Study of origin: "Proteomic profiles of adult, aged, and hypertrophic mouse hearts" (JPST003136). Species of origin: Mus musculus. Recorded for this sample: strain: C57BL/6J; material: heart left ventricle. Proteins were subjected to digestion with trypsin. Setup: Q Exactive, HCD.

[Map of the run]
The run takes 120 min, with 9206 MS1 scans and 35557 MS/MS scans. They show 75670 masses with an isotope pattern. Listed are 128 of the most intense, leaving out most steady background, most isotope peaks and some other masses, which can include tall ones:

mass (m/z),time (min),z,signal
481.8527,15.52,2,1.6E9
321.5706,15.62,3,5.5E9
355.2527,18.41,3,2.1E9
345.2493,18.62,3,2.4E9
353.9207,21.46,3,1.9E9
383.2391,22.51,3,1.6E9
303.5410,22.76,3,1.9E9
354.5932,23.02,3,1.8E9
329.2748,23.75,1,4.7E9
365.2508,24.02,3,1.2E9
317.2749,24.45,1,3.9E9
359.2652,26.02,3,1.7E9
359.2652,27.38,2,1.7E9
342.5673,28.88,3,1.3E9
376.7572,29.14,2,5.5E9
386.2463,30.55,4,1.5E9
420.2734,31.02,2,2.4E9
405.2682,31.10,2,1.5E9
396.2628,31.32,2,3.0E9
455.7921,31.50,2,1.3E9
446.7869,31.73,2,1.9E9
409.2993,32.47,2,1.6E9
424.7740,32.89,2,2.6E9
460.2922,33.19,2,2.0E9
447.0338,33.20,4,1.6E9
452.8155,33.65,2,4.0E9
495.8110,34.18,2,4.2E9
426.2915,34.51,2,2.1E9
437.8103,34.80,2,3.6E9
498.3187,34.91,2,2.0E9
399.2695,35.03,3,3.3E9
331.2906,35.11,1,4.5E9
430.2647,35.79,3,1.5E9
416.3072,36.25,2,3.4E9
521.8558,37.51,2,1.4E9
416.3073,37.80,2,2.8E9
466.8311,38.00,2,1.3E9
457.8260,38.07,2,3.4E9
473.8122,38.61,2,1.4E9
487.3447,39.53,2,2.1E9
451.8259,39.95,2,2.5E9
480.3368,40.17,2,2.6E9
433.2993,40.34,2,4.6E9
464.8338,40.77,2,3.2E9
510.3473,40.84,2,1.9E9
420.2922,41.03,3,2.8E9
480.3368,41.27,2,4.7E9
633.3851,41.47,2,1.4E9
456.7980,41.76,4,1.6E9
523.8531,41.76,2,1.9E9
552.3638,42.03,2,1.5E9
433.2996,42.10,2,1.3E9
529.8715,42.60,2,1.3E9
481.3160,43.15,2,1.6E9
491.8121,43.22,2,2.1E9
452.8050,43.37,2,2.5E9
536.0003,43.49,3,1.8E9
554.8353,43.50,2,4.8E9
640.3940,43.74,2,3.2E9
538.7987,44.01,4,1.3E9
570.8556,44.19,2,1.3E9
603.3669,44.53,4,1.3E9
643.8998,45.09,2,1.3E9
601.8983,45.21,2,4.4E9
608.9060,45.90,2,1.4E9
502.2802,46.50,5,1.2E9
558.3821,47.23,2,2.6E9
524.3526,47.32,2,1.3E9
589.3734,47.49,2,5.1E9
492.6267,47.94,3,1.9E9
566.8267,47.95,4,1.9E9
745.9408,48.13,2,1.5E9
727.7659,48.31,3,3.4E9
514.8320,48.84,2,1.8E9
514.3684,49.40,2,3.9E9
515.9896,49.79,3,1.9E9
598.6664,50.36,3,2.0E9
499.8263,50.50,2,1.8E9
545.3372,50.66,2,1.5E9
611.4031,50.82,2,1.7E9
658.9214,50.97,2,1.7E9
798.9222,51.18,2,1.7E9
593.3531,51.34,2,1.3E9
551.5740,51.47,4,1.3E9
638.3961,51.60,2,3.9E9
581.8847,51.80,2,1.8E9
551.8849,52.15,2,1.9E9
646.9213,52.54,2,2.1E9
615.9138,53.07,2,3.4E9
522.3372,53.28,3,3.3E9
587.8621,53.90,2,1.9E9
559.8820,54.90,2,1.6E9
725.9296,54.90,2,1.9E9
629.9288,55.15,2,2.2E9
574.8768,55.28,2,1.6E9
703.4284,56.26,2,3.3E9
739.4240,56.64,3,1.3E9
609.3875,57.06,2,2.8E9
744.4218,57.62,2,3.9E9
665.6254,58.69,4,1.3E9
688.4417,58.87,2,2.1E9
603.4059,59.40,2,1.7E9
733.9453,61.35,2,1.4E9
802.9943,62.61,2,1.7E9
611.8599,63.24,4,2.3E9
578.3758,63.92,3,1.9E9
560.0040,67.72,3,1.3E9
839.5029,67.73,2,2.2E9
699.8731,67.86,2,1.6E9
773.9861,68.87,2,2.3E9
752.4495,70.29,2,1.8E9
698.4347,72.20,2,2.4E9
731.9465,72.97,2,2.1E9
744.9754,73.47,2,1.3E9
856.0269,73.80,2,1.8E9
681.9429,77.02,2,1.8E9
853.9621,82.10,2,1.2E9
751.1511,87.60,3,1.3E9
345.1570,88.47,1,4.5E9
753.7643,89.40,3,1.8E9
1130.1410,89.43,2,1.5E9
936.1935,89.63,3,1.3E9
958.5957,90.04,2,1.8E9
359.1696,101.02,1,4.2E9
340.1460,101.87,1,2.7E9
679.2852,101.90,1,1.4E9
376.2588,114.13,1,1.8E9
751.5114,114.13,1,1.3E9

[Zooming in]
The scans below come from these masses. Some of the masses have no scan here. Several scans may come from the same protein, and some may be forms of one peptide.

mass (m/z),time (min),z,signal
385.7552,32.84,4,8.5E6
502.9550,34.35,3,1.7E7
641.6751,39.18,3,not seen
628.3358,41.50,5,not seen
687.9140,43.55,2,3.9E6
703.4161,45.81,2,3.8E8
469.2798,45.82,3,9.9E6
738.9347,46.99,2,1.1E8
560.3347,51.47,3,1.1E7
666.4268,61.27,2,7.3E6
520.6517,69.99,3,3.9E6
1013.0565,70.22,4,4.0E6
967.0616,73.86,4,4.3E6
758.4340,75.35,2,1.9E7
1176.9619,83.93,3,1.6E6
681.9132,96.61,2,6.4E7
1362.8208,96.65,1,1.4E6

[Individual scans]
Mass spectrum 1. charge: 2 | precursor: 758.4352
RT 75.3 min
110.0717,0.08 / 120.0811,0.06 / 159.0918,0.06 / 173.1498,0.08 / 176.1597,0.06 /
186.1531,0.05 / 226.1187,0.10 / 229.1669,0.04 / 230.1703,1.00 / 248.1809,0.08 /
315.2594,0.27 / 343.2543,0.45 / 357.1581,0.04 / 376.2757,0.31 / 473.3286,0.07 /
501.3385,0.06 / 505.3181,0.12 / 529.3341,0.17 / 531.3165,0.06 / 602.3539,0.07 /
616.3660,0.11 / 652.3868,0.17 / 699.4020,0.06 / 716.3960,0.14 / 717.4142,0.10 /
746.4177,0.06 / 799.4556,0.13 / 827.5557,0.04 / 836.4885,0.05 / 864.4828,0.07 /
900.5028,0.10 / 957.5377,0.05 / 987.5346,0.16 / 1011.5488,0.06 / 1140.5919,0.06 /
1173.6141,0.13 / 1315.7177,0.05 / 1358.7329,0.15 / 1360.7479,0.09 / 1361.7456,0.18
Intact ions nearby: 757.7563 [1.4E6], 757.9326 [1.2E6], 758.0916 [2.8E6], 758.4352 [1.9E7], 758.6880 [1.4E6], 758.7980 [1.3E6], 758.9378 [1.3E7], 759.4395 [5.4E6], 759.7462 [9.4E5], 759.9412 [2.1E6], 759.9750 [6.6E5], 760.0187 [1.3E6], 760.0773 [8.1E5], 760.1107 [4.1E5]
Annotation:
ion	m/z
Imm-F	120.08
Imm-W	159.09
whole tag	230.17
a1	315.26
b1	343.25
y1	376.28
a2	501.34
y2	505.32
b2	529.33
b3	616.37
y3	652.39
b4-H2O	699.40
b4	717.41
y4	799.46
a5	836.49
b5	864.48
y5	900.50
y6	987.53
b6	1011.55
b7	1140.59
y7	1173.61
Hits:
1. [TMT6plex]-LWSTFFEK[TMT6plex]: firm
From: aldose reductase (Akr1b10, Q8BIV6)
Probably mixed in: [TMT6plex]-VAMANIQPQMLVAGATSIAR (3+), giving b3 531.32, b4 602.35, b5 716.40, y8 746.42, b7 957.54

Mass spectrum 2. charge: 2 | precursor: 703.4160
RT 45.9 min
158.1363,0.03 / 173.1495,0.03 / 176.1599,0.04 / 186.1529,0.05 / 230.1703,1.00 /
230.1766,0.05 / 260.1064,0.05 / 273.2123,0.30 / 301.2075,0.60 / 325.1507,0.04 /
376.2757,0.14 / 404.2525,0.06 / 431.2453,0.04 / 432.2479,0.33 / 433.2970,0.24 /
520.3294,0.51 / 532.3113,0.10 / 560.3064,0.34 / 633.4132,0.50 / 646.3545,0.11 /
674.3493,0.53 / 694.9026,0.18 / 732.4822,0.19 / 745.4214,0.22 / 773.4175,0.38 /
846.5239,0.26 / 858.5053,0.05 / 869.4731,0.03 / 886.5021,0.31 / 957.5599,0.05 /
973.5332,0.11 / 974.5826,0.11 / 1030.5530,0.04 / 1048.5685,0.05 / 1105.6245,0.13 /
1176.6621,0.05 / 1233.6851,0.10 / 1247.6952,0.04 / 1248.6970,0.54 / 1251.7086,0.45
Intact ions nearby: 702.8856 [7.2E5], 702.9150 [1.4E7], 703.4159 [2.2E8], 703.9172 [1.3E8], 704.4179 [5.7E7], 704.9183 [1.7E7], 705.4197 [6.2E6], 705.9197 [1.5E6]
Annotation:
ion	m/z
whole tag	230.17
int. MQ	260.11
a1	273.21
b1	301.21
y1	376.28
a2	404.25
b2	432.25
y2	433.30
y3	520.33
a3	532.31
b3	560.31
y4	633.41
a4	646.35
b4	674.35
p-NH3^2+	694.90
y5	732.48
a5	745.42
b5	773.42
y6	846.52
a6	858.51
b6-NH3	869.47
b6	886.50
y7-NH3	957.56
b7	973.53
y7	974.58
b8	1030.55
y8	1105.62
Hits:
1. [TMT6plex]-AMQNVLSGK[TMT6plex]: firm
From: NADH dehydrogenase [ubiquinone] 1 alpha subcomplex subunit 2 (Ndufa2, Q9CQ75)

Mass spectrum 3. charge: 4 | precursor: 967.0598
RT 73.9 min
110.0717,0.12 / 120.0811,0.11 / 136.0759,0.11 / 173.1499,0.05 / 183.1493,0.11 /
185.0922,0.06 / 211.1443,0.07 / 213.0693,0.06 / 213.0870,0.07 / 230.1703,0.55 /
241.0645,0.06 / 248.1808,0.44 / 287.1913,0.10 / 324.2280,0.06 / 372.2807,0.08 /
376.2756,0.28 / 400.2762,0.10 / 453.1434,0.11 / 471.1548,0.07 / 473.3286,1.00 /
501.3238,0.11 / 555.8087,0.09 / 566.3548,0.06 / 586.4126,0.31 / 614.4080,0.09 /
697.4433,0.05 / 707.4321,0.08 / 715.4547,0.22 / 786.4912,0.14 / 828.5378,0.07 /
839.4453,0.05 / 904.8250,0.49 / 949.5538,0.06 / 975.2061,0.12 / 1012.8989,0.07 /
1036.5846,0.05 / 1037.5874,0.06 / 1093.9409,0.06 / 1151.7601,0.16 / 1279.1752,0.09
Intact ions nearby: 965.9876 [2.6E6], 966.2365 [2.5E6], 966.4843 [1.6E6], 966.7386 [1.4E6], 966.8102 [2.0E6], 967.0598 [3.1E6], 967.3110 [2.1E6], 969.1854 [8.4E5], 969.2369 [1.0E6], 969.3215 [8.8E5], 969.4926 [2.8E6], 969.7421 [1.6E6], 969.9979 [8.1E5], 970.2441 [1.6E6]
Annotation:
ion	m/z
Imm-Y	136.08
int. PL-CO	183.15
int. SP	185.09
int. PL	211.14
int. PD	213.09
whole tag	230.17
b1	287.19
int. PLL	324.23
a2	372.28
y1	376.28
b2	400.28
y2	473.33
b3	501.32
int. PLLLE	566.35
y3	586.41
b4	614.41
b5-H2O	697.44
b5	715.45
b6	786.49
y5	828.54
b22^3+	904.83
b7	949.55
b8	1036.58
b8 13C	1037.59
y8	1151.76
Hits:
1. [TMT6plex]-GITITAYSPLGSPDRPSAK[TMT6plex]PEDPLLLEIPK[TMT6plex] via the M+2 peak: good
From: aldose reductase (Akr1b10, Q8BIV6)

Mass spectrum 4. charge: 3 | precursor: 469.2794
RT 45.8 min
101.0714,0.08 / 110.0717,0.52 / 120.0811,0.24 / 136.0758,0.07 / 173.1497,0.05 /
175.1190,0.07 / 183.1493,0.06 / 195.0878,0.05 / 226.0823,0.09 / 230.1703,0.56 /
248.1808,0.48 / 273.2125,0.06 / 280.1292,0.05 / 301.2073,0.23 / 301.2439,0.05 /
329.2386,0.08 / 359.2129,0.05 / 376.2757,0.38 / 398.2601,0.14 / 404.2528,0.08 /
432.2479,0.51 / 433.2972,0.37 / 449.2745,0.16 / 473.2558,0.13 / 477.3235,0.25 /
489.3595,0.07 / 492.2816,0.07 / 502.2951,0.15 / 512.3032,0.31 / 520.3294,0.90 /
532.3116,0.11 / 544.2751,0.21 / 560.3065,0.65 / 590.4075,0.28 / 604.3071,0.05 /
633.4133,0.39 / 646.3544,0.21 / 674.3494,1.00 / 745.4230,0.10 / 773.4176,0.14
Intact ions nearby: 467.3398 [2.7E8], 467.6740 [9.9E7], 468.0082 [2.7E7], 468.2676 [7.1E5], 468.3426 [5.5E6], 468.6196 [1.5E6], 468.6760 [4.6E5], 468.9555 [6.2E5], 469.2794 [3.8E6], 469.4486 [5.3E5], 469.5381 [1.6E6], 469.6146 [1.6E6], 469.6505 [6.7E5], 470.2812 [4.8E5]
The same neutral mass as scan 2, in a different charge state and at about the same time. Shared peaks include scan 2's b2, b3, b4, b5, y1, y2, y3 and y4.
Annotation:
ion	m/z
Imm-Q	101.07
whole tag	230.17
a1	273.21
b1	301.21
y1	376.28
a2	404.25
b2	432.25
y2	433.30
y3	520.33
a3	532.31
b3	560.31
y4	633.41
a4	646.35
b4	674.35
a5	745.42
b5	773.42
Hits:
1. [TMT6plex]-AMQNVLSGK[TMT6plex]: firm
From: NADH dehydrogenase [ubiquinone] 1 alpha subcomplex subunit 2 (Ndufa2, Q9CQ75)

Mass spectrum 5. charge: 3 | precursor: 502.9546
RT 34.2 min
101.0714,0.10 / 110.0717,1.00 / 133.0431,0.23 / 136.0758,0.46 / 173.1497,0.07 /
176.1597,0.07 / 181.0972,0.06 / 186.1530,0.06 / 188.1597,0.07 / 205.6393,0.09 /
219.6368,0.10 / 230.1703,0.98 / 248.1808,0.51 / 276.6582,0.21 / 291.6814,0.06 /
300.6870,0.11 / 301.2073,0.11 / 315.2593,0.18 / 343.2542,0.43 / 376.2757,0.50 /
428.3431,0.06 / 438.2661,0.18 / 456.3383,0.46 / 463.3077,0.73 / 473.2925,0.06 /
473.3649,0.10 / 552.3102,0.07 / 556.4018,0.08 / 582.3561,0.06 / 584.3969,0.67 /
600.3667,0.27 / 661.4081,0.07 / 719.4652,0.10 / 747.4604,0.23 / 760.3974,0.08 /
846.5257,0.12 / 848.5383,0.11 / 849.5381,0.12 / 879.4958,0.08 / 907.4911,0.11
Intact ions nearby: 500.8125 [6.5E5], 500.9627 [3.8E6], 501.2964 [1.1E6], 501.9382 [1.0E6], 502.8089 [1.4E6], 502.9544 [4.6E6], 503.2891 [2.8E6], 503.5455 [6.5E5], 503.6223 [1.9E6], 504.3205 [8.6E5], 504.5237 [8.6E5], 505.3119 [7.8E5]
Annotation:
ion	m/z
Imm-Q	101.07
Imm-H	110.07
Imm-C(cam)	133.04
Imm-Y	136.08
whole tag	230.17
y3-H2O^2+	291.68
y3^2+	300.69
a1	315.26
b1	343.25
y1	376.28
a2	428.34
b2	456.34
y2	463.31
a3	556.40
y3-H2O	582.36
b3	584.40
y3	600.37
a4	719.47
b4	747.46
y4	760.40
a5	879.50
b5	907.49
Hits:
1. [TMT6plex]-LIQYC[Carbamidomethyl]HSK[TMT6plex]: firm
From: aldose reductase (Akr1b10, Q8BIV6)

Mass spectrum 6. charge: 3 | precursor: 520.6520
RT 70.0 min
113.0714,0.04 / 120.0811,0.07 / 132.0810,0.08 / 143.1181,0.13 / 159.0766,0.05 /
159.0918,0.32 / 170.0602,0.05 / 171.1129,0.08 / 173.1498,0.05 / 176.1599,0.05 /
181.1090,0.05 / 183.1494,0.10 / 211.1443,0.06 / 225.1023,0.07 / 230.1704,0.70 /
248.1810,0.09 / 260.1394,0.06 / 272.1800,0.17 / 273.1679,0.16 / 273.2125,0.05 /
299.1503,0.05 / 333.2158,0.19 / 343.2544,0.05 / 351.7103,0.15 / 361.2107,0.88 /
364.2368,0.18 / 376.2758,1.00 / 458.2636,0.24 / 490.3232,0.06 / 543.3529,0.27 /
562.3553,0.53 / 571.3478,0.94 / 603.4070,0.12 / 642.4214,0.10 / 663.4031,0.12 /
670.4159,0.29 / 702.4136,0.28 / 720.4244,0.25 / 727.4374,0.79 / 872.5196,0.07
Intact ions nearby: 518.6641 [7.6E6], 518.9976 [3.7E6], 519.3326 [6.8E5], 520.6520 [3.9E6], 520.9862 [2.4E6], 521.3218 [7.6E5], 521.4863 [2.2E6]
Annotation:
ion	m/z
int. GL-CO	143.12
int. GT	159.08
Imm-W	159.09
int. GL	171.11
int. PI-CO	183.15
int. PI	211.14
whole tag	230.17
y2-NH3^2+	273.17
a1	333.22
y4-H2O^2+	351.71
b1	361.21
y1	376.28
b2	458.26
a3	543.35
y2	562.36
b3	571.35
a4	642.42
y3	663.40
b4	670.42
y4-H2O	702.41
y4	720.42
b5	727.44
y6-H2O	872.52
Hits:
1. [TMT6plex]-MPIVGLGTWK[TMT6plex]: good
2. [TMT6plex]-MPLVGLGTWK[TMT6plex]: speculative
Mass alone cannot separate the I and L versions.
From: aldose reductase (Akr1b10, Q8BIV6) (or a close relative)

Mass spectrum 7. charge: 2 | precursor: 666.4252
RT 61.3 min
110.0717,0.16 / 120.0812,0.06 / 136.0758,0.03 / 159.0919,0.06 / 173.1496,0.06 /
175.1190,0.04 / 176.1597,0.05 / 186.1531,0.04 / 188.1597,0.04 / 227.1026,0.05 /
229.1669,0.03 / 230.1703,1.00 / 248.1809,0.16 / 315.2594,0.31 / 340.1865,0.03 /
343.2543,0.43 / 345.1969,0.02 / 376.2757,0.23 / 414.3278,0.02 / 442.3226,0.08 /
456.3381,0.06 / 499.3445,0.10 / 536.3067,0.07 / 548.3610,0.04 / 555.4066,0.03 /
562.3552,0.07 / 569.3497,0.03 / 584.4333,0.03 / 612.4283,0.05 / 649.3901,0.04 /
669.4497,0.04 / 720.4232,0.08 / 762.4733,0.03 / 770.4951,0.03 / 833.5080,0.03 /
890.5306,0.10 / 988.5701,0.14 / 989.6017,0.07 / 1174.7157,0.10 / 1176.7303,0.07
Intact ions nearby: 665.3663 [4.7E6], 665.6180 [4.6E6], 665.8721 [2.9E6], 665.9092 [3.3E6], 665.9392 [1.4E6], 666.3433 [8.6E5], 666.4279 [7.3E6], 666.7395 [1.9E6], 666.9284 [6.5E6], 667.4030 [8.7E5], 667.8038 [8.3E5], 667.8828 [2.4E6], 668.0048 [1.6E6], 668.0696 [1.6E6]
Against scan 6, the neutral mass is about 228.10 Da lighter. Recurring here: that scan's y1, y2 and y4. Shifted by that mass: scan 6's b3 to 343.25 (b1 here), b4 to 442.32 (b2 here), b5 to 499.34 (b3 here).
Annotation:
ion	m/z
Imm-W	159.09
whole tag	230.17
a1	315.26
b1	343.25
y1	376.28
a2	414.33
b2	442.32
b3	499.34
y2	562.36
a4	584.43
b4	612.43
b5	669.45
y4	720.42
b6	770.50
y5	833.51
y6	890.53
y7	989.60
Hits:
1. [TMT6plex]-IVGLGTWK[TMT6plex]: good
From: aldose reductase (Akr1b10, Q8BIV6) (or a close relative)

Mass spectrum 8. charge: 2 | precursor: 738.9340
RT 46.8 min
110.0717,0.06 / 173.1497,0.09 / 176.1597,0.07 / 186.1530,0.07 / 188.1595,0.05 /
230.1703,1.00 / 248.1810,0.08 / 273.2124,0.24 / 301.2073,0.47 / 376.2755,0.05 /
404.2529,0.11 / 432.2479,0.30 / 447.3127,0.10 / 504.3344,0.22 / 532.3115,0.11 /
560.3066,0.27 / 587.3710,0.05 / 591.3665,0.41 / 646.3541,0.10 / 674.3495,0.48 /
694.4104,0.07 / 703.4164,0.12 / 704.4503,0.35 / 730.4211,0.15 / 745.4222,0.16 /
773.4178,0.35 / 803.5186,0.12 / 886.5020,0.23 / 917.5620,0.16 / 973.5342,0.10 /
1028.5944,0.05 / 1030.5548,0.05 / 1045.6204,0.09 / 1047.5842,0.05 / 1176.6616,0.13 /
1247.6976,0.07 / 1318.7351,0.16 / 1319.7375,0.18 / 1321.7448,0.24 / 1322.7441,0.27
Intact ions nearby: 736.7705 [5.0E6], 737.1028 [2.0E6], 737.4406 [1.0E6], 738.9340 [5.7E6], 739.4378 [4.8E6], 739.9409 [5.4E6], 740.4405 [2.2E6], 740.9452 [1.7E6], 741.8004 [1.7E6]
Relative to scan 2, the neutral mass is about 71.04 Da heavier. Shared peaks include that scan's b1, b2, b3, b4, b5, b6, b7 and b8. Moved by the same mass: that scan's y1 to 447.31 (y2 here), y2 to 504.33 (y3 here), y3 to 591.37 (y4 here), y4 to 704.45 (y5 here), y5 to 803.52 (y6 here).
Annotation:
ion	m/z
whole tag	230.17
a1	273.21
b1	301.21
a2	404.25
b2	432.25
y2	447.31
y3	504.33
a3	532.31
b3	560.31
y4	591.37
a4	646.35
b4	674.35
b9^2+	694.41
y5	704.45
p-NH3^2+	730.42
a5	745.42
b5	773.42
y6	803.52
b6	886.50
y7	917.56
b7	973.53
y8-NH3	1028.59
b8	1030.55
y8	1045.62
y9	1176.66
Hits:
1. [TMT6plex]-AMQNVLSGK[TMT6plex]A: firm
From: NADH dehydrogenase [ubiquinone] 1 alpha subcomplex subunit 2 (Ndufa2, Q9CQ75)

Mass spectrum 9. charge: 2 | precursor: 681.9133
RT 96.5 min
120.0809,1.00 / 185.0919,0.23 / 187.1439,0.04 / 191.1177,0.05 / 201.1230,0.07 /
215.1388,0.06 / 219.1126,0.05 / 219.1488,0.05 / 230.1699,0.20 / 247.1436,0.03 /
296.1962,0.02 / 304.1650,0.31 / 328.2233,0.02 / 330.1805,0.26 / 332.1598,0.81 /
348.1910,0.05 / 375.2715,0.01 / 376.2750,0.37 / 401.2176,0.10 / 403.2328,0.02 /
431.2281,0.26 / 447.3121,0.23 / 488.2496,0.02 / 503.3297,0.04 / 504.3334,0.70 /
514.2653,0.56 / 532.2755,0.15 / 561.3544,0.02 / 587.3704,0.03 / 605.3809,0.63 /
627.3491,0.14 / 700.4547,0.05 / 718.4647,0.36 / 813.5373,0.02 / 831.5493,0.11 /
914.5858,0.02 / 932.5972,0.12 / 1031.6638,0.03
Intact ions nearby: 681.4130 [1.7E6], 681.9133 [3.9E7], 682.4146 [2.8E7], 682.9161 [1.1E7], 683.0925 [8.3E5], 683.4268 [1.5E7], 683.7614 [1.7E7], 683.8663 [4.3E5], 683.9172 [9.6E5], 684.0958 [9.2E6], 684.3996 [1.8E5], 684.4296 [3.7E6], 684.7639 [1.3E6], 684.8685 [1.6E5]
Annotation:
ion	m/z
Imm-F	120.08
b2	185.09
int. TL-CO	187.14
int. AF-CO	191.12
int. VT	201.12
int. TL	215.14
int. AF	219.11
int. FV-CO	219.15
whole tag	230.17
int. FV	247.14
a3	304.17
int. TLL	328.22
int. FVT-H2O	330.18
b3	332.16
int. FVT	348.19
y1	376.28
a4	403.23
b4	431.23
y2	447.31
y3	504.33
b5-H2O	514.27
b5	532.28
y4-H2O	587.37
y4	605.38
b6-H2O	627.35
y5-H2O	700.45
y5	718.46
y6-H2O	813.54
y6	831.55
y7-H2O	914.59
y7	932.60
y8	1031.66
Hits:
1. [Acetyl]-AAFVTLLTGAK[TMT6plex]: firm
From: aldose reductase (Akr1b10, Q8BIV6)

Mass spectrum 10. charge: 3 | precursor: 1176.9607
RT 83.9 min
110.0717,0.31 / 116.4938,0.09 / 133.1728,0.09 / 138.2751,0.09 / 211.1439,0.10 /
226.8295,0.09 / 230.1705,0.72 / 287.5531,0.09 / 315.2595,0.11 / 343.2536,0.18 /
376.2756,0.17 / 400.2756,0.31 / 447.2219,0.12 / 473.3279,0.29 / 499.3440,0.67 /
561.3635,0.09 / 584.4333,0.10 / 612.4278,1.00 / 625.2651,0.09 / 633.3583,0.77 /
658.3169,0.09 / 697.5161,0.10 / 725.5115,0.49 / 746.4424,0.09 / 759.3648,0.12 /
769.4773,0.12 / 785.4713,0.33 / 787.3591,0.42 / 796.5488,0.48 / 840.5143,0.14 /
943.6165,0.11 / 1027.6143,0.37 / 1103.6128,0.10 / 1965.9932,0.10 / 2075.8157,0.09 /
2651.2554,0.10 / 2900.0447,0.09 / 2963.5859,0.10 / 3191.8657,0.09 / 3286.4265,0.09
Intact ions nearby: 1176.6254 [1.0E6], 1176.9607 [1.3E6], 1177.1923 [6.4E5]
Annotation:
ion	m/z
Imm-H	110.07
whole tag	230.17
y1	376.28
b2	447.22
y3	633.36
b4	658.32
y4	746.44
a5	759.36
b5	787.36
y7	1027.61
Hits:
1. [TMT6plex]-GC[Carbamidomethyl]PNEPNFGSLSALVYQHSVIPLALPC[Carbamidomethyl]K[TMT6plex] via the M+2 peak: good
From: Tensin-1 (Tns1, E9Q0S6)

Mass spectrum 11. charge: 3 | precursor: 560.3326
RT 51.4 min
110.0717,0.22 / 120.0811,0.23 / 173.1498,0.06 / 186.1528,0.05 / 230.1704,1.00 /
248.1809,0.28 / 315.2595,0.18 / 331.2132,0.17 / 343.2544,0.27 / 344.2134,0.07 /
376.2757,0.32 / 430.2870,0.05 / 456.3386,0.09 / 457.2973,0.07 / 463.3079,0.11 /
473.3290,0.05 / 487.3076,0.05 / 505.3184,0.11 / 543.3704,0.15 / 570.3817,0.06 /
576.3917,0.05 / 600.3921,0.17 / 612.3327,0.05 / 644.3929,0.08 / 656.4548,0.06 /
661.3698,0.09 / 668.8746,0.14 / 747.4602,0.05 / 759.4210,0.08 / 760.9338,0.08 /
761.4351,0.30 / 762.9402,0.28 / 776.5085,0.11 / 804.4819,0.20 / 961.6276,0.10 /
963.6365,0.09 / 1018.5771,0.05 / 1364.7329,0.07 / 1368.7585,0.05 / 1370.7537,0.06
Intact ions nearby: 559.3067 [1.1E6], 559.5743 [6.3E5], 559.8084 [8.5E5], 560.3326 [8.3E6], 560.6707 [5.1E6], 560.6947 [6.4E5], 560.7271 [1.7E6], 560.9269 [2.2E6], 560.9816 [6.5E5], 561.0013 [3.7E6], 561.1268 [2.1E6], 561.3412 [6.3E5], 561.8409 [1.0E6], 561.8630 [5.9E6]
Annotation:
ion	m/z
Imm-F	120.08
whole tag	230.17
a1	315.26
y3^2+	331.21
b1	343.25
y1	376.28
b2	456.34
y2-H2O	487.31
y2	505.32
b3	543.37
b4	600.39
y9^2+	612.33
y3-NH3	644.39
y10^2+	668.87
b5	747.46
y4-NH3	759.42
b6	804.48
b8	1018.58
Hits:
1. [TMT6plex]-LLSGFGVDREK[TMT6plex]: firm
From: Tensin-1 (Tns1, E9Q0S6)

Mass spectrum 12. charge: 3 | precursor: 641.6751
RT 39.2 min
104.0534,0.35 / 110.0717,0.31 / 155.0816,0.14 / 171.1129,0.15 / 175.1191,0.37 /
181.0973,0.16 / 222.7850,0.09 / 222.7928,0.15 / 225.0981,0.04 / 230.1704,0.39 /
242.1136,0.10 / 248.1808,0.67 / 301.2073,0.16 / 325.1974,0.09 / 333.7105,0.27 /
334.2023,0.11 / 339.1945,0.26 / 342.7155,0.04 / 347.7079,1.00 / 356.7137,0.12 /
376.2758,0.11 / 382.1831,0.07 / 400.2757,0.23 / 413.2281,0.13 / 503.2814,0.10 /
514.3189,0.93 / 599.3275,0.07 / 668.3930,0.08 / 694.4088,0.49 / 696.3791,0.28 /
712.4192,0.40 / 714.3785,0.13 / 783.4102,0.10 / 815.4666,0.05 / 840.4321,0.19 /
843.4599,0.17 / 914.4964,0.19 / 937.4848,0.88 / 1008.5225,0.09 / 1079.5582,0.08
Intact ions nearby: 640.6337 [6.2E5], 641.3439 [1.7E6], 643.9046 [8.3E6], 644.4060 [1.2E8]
Annotation:
ion	m/z
Imm-M	104.05
Imm-H	110.07
int. PG	155.08
y1	175.12
int. SH	225.10
whole tag	230.17
int. PGS	242.11
b1	301.21
y3-NH3	382.18
b2	400.28
b3	514.32
y5	599.33
b5-H2O	694.41
y6	696.38
b5	712.42
y7	783.41
a6	815.47
y8	840.43
b6	843.46
b7	914.50
y9	937.48
y10	1008.52
y11	1079.56
Hits:
1. [TMT6plex]-AVNPTMAAPGSPSLSHR via the M+1 peak: firm
From: Tensin-1 (Tns1, E9Q0S6)

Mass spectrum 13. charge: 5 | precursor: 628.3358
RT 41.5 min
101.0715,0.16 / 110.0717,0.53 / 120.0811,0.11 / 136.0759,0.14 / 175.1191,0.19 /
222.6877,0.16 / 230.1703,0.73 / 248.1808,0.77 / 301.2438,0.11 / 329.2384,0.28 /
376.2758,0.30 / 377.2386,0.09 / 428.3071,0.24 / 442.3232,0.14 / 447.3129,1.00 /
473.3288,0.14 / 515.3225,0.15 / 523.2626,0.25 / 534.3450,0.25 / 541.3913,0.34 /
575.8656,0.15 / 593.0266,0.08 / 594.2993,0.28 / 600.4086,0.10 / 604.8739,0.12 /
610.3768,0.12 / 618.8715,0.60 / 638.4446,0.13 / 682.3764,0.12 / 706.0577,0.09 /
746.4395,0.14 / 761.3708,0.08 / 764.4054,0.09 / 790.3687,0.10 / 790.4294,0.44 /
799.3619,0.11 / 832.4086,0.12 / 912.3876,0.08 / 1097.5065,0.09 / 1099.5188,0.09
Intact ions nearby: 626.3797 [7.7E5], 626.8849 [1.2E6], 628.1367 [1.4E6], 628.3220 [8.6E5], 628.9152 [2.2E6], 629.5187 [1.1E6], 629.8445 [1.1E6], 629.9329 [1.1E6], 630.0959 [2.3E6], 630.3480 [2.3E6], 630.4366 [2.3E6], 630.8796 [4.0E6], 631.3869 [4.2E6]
Annotation:
ion	m/z
Imm-Q	101.07
Imm-H	110.07
Imm-Y	136.08
y1	175.12
whole tag	230.17
a1	301.24
b1	329.24
b2	442.32
y4	523.26
y5	594.30
b4	638.44
b17^3+	682.38
b18^3+	706.06
y7	764.41
Hits:
1. [TMT6plex]-VIPVHSSHSAPIRPSYSAQEGLAGYQR via the M+1 peak: good
From: Tensin-1 (Tns1, E9Q0S6)

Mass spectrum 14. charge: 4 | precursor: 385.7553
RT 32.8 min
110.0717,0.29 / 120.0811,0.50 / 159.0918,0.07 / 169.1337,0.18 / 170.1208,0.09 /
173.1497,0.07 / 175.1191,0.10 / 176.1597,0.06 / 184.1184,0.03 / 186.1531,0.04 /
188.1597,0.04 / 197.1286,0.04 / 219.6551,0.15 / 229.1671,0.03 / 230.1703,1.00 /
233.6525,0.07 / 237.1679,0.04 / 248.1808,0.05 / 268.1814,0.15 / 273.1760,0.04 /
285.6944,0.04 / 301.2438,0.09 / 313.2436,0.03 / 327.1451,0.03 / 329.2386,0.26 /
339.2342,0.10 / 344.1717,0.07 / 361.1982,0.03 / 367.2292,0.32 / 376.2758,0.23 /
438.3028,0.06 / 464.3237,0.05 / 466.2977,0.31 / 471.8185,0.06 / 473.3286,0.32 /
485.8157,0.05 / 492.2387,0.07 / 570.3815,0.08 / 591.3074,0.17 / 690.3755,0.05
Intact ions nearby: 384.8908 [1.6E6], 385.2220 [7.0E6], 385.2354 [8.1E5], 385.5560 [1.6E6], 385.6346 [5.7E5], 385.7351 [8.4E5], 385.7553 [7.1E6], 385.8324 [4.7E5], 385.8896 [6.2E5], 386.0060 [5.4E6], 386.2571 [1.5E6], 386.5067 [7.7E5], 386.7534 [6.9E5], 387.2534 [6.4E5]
Annotation:
ion	m/z
Imm-H	110.07
Imm-F	120.08
whole tag	230.17
b2^2+	233.65
y2^2+	237.17
y3^2+	285.69
a1	301.24
b1	329.24
y1	376.28
a2	438.30
y4^2+	464.32
b2	466.30
y2	473.33
b4^2+	485.82
y3	570.38
Hits:
1. [TMT6plex]-VHFK[TMT6plex]PPK[TMT6plex]: firm
From: Protein MIX23 (Mix23, Q8R3Q6)

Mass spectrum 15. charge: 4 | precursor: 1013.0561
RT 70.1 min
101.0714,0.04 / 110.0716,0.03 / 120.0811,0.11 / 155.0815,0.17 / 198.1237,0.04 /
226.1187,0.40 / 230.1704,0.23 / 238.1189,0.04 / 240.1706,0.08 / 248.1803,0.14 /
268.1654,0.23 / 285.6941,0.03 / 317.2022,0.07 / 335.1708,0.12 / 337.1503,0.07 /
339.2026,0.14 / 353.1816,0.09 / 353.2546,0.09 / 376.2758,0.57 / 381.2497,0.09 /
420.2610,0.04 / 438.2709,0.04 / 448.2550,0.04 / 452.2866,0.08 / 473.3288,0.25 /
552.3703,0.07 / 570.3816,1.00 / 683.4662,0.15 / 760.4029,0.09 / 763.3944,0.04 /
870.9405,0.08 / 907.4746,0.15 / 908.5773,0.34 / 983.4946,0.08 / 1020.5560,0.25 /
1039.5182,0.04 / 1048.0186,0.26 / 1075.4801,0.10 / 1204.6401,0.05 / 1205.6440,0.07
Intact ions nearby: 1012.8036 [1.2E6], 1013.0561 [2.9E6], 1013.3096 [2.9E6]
Annotation:
ion	m/z
Imm-Q	101.07
Imm-H	110.07
Imm-F	120.08
int. GP	155.08
int. PQ-CO	198.12
int. PQ	226.12
whole tag	230.17
int. LPG	268.17
y3^2+	285.69
b1	317.20
int. PQL	339.20
int. PPAS	353.18
y1	376.28
int. LPGL	381.25
int. PGLIA	452.29
y2	473.33
y3-H2O	552.37
y3	570.38
y4	683.47
b6	760.40
b13^2+	763.39
b16^2+	870.94
b7	907.47
y6	908.58
b18^2+	983.49
b8	1020.56
b19^2+	1048.02
b10	1204.64
b10 13C	1205.64
Hits:
1. [TMT6plex]-SPASSTFLPSPHSSAGPQEPPASLPGLIAQPQLPPK[TMT6plex] via the M+2 peak: good
From: Tensin-1 (Tns1, E9Q0S6)

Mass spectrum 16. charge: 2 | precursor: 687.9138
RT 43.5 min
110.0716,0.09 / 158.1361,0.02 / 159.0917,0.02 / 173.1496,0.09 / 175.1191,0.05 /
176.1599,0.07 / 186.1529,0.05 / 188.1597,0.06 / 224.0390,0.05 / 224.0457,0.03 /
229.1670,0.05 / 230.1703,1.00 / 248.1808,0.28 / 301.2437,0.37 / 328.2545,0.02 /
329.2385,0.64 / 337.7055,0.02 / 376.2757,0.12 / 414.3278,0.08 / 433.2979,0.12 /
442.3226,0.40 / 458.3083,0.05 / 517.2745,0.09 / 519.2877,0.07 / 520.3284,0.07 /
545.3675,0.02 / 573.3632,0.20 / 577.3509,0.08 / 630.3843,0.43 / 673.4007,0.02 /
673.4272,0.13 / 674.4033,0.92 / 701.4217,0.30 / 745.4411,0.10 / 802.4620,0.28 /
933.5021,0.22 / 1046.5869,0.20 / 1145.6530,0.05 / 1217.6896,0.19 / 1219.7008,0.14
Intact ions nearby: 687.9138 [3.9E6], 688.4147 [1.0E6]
Annotation:
ion	m/z
whole tag	230.17
a1	301.24
b1	329.24
y5^2+	337.71
y1	376.28
a2	414.33
y2	433.30
b2	442.32
y3	520.33
a3	545.37
b3	573.36
y4	577.35
b4	630.38
a5	673.43
y5	674.40
b5	701.42
y6	745.44
y7	802.46
y8	933.50
y9	1046.59
Hits:
1. [TMT6plex]-VIMGAPGSGK[TMT6plex]: firm
From: GTP:AMP phosphotransferase AK3, mitochondrial (Ak3, Q9WTP7)

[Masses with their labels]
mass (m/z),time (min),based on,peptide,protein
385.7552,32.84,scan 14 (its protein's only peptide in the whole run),[TMT6plex]-VHFK[TMT6plex]PPK[TMT6plex],Mix23 (rests on one peptide)
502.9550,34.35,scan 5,[TMT6plex]-LIQYC[Carbamidomethyl]HSK[TMT6plex],Akr1b10
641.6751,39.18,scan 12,[TMT6plex]-AVNPTMAAPGSPSLSHR via the M+1 peak,Tns1
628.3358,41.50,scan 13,[TMT6plex]-VIPVHSSHSAPIRPSYSAQEGLAGYQR via the M+1 peak,Tns1
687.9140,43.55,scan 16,[TMT6plex]-VIMGAPGSGK[TMT6plex],Ak3
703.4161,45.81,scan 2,[TMT6plex]-AMQNVLSGK[TMT6plex],Ndufa2
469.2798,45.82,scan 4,[TMT6plex]-AMQNVLSGK[TMT6plex],Ndufa2
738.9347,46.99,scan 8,[TMT6plex]-AMQNVLSGK[TMT6plex]A,Ndufa2
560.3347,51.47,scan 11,[TMT6plex]-LLSGFGVDREK[TMT6plex],Tns1
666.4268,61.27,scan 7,[TMT6plex]-IVGLGTWK[TMT6plex],Akr1b10 (or a close relative)
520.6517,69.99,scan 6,[TMT6plex]-MPIVGLGTWK[TMT6plex],Akr1b10 (or a close relative)
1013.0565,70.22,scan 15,[TMT6plex]-SPASSTFLPSPHSSAGPQEPPASLPGLIAQPQLPPK[TMT6plex] via the M+2 peak,Tns1
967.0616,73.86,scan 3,[TMT6plex]-GITITAYSPLGSPDRPSAK[TMT6plex]PEDPLLLEIPK[TMT6plex] via the M+2 peak,Akr1b10
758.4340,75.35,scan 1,[TMT6plex]-LWSTFFEK[TMT6plex],Akr1b10
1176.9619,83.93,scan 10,[TMT6plex]-GC[Carbamidomethyl]PNEPNFGSLSALVYQHSVIPLALPC[Carbamidomethyl]K[TMT6plex] via the M+2 peak,Tns1
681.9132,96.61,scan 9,[Acetyl]-AAFVTLLTGAK[TMT6plex],Akr1b10
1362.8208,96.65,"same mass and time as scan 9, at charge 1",[Acetyl]-AAFVTLLTGAK[TMT6plex],Akr1b10

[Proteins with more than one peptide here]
- Scans 1, 3, 5, 6, 7 and 9: 6 peptides of aldose reductase (Akr1b10, Q8BIV6). These scans cover residues 2-22, 79-86 and 196-233 of its 316 residues. 2 of the peptides could also come from a close relative.
- Scans 2, 4 and 8: 2 peptides of NADH dehydrogenase [ubiquinone] 1 alpha subcomplex subunit 2 (Ndufa2, Q9CQ75). These scans cover residues 90-99 of its 99 residues.
- Scans 10, 11, 12, 13 and 15: 5 peptides of Tensin-1 (Tns1, E9Q0S6). These scans cover residues 614-624, 738-764, 971-1006, 1353-1369 and 1693-1720 of its 1888 residues.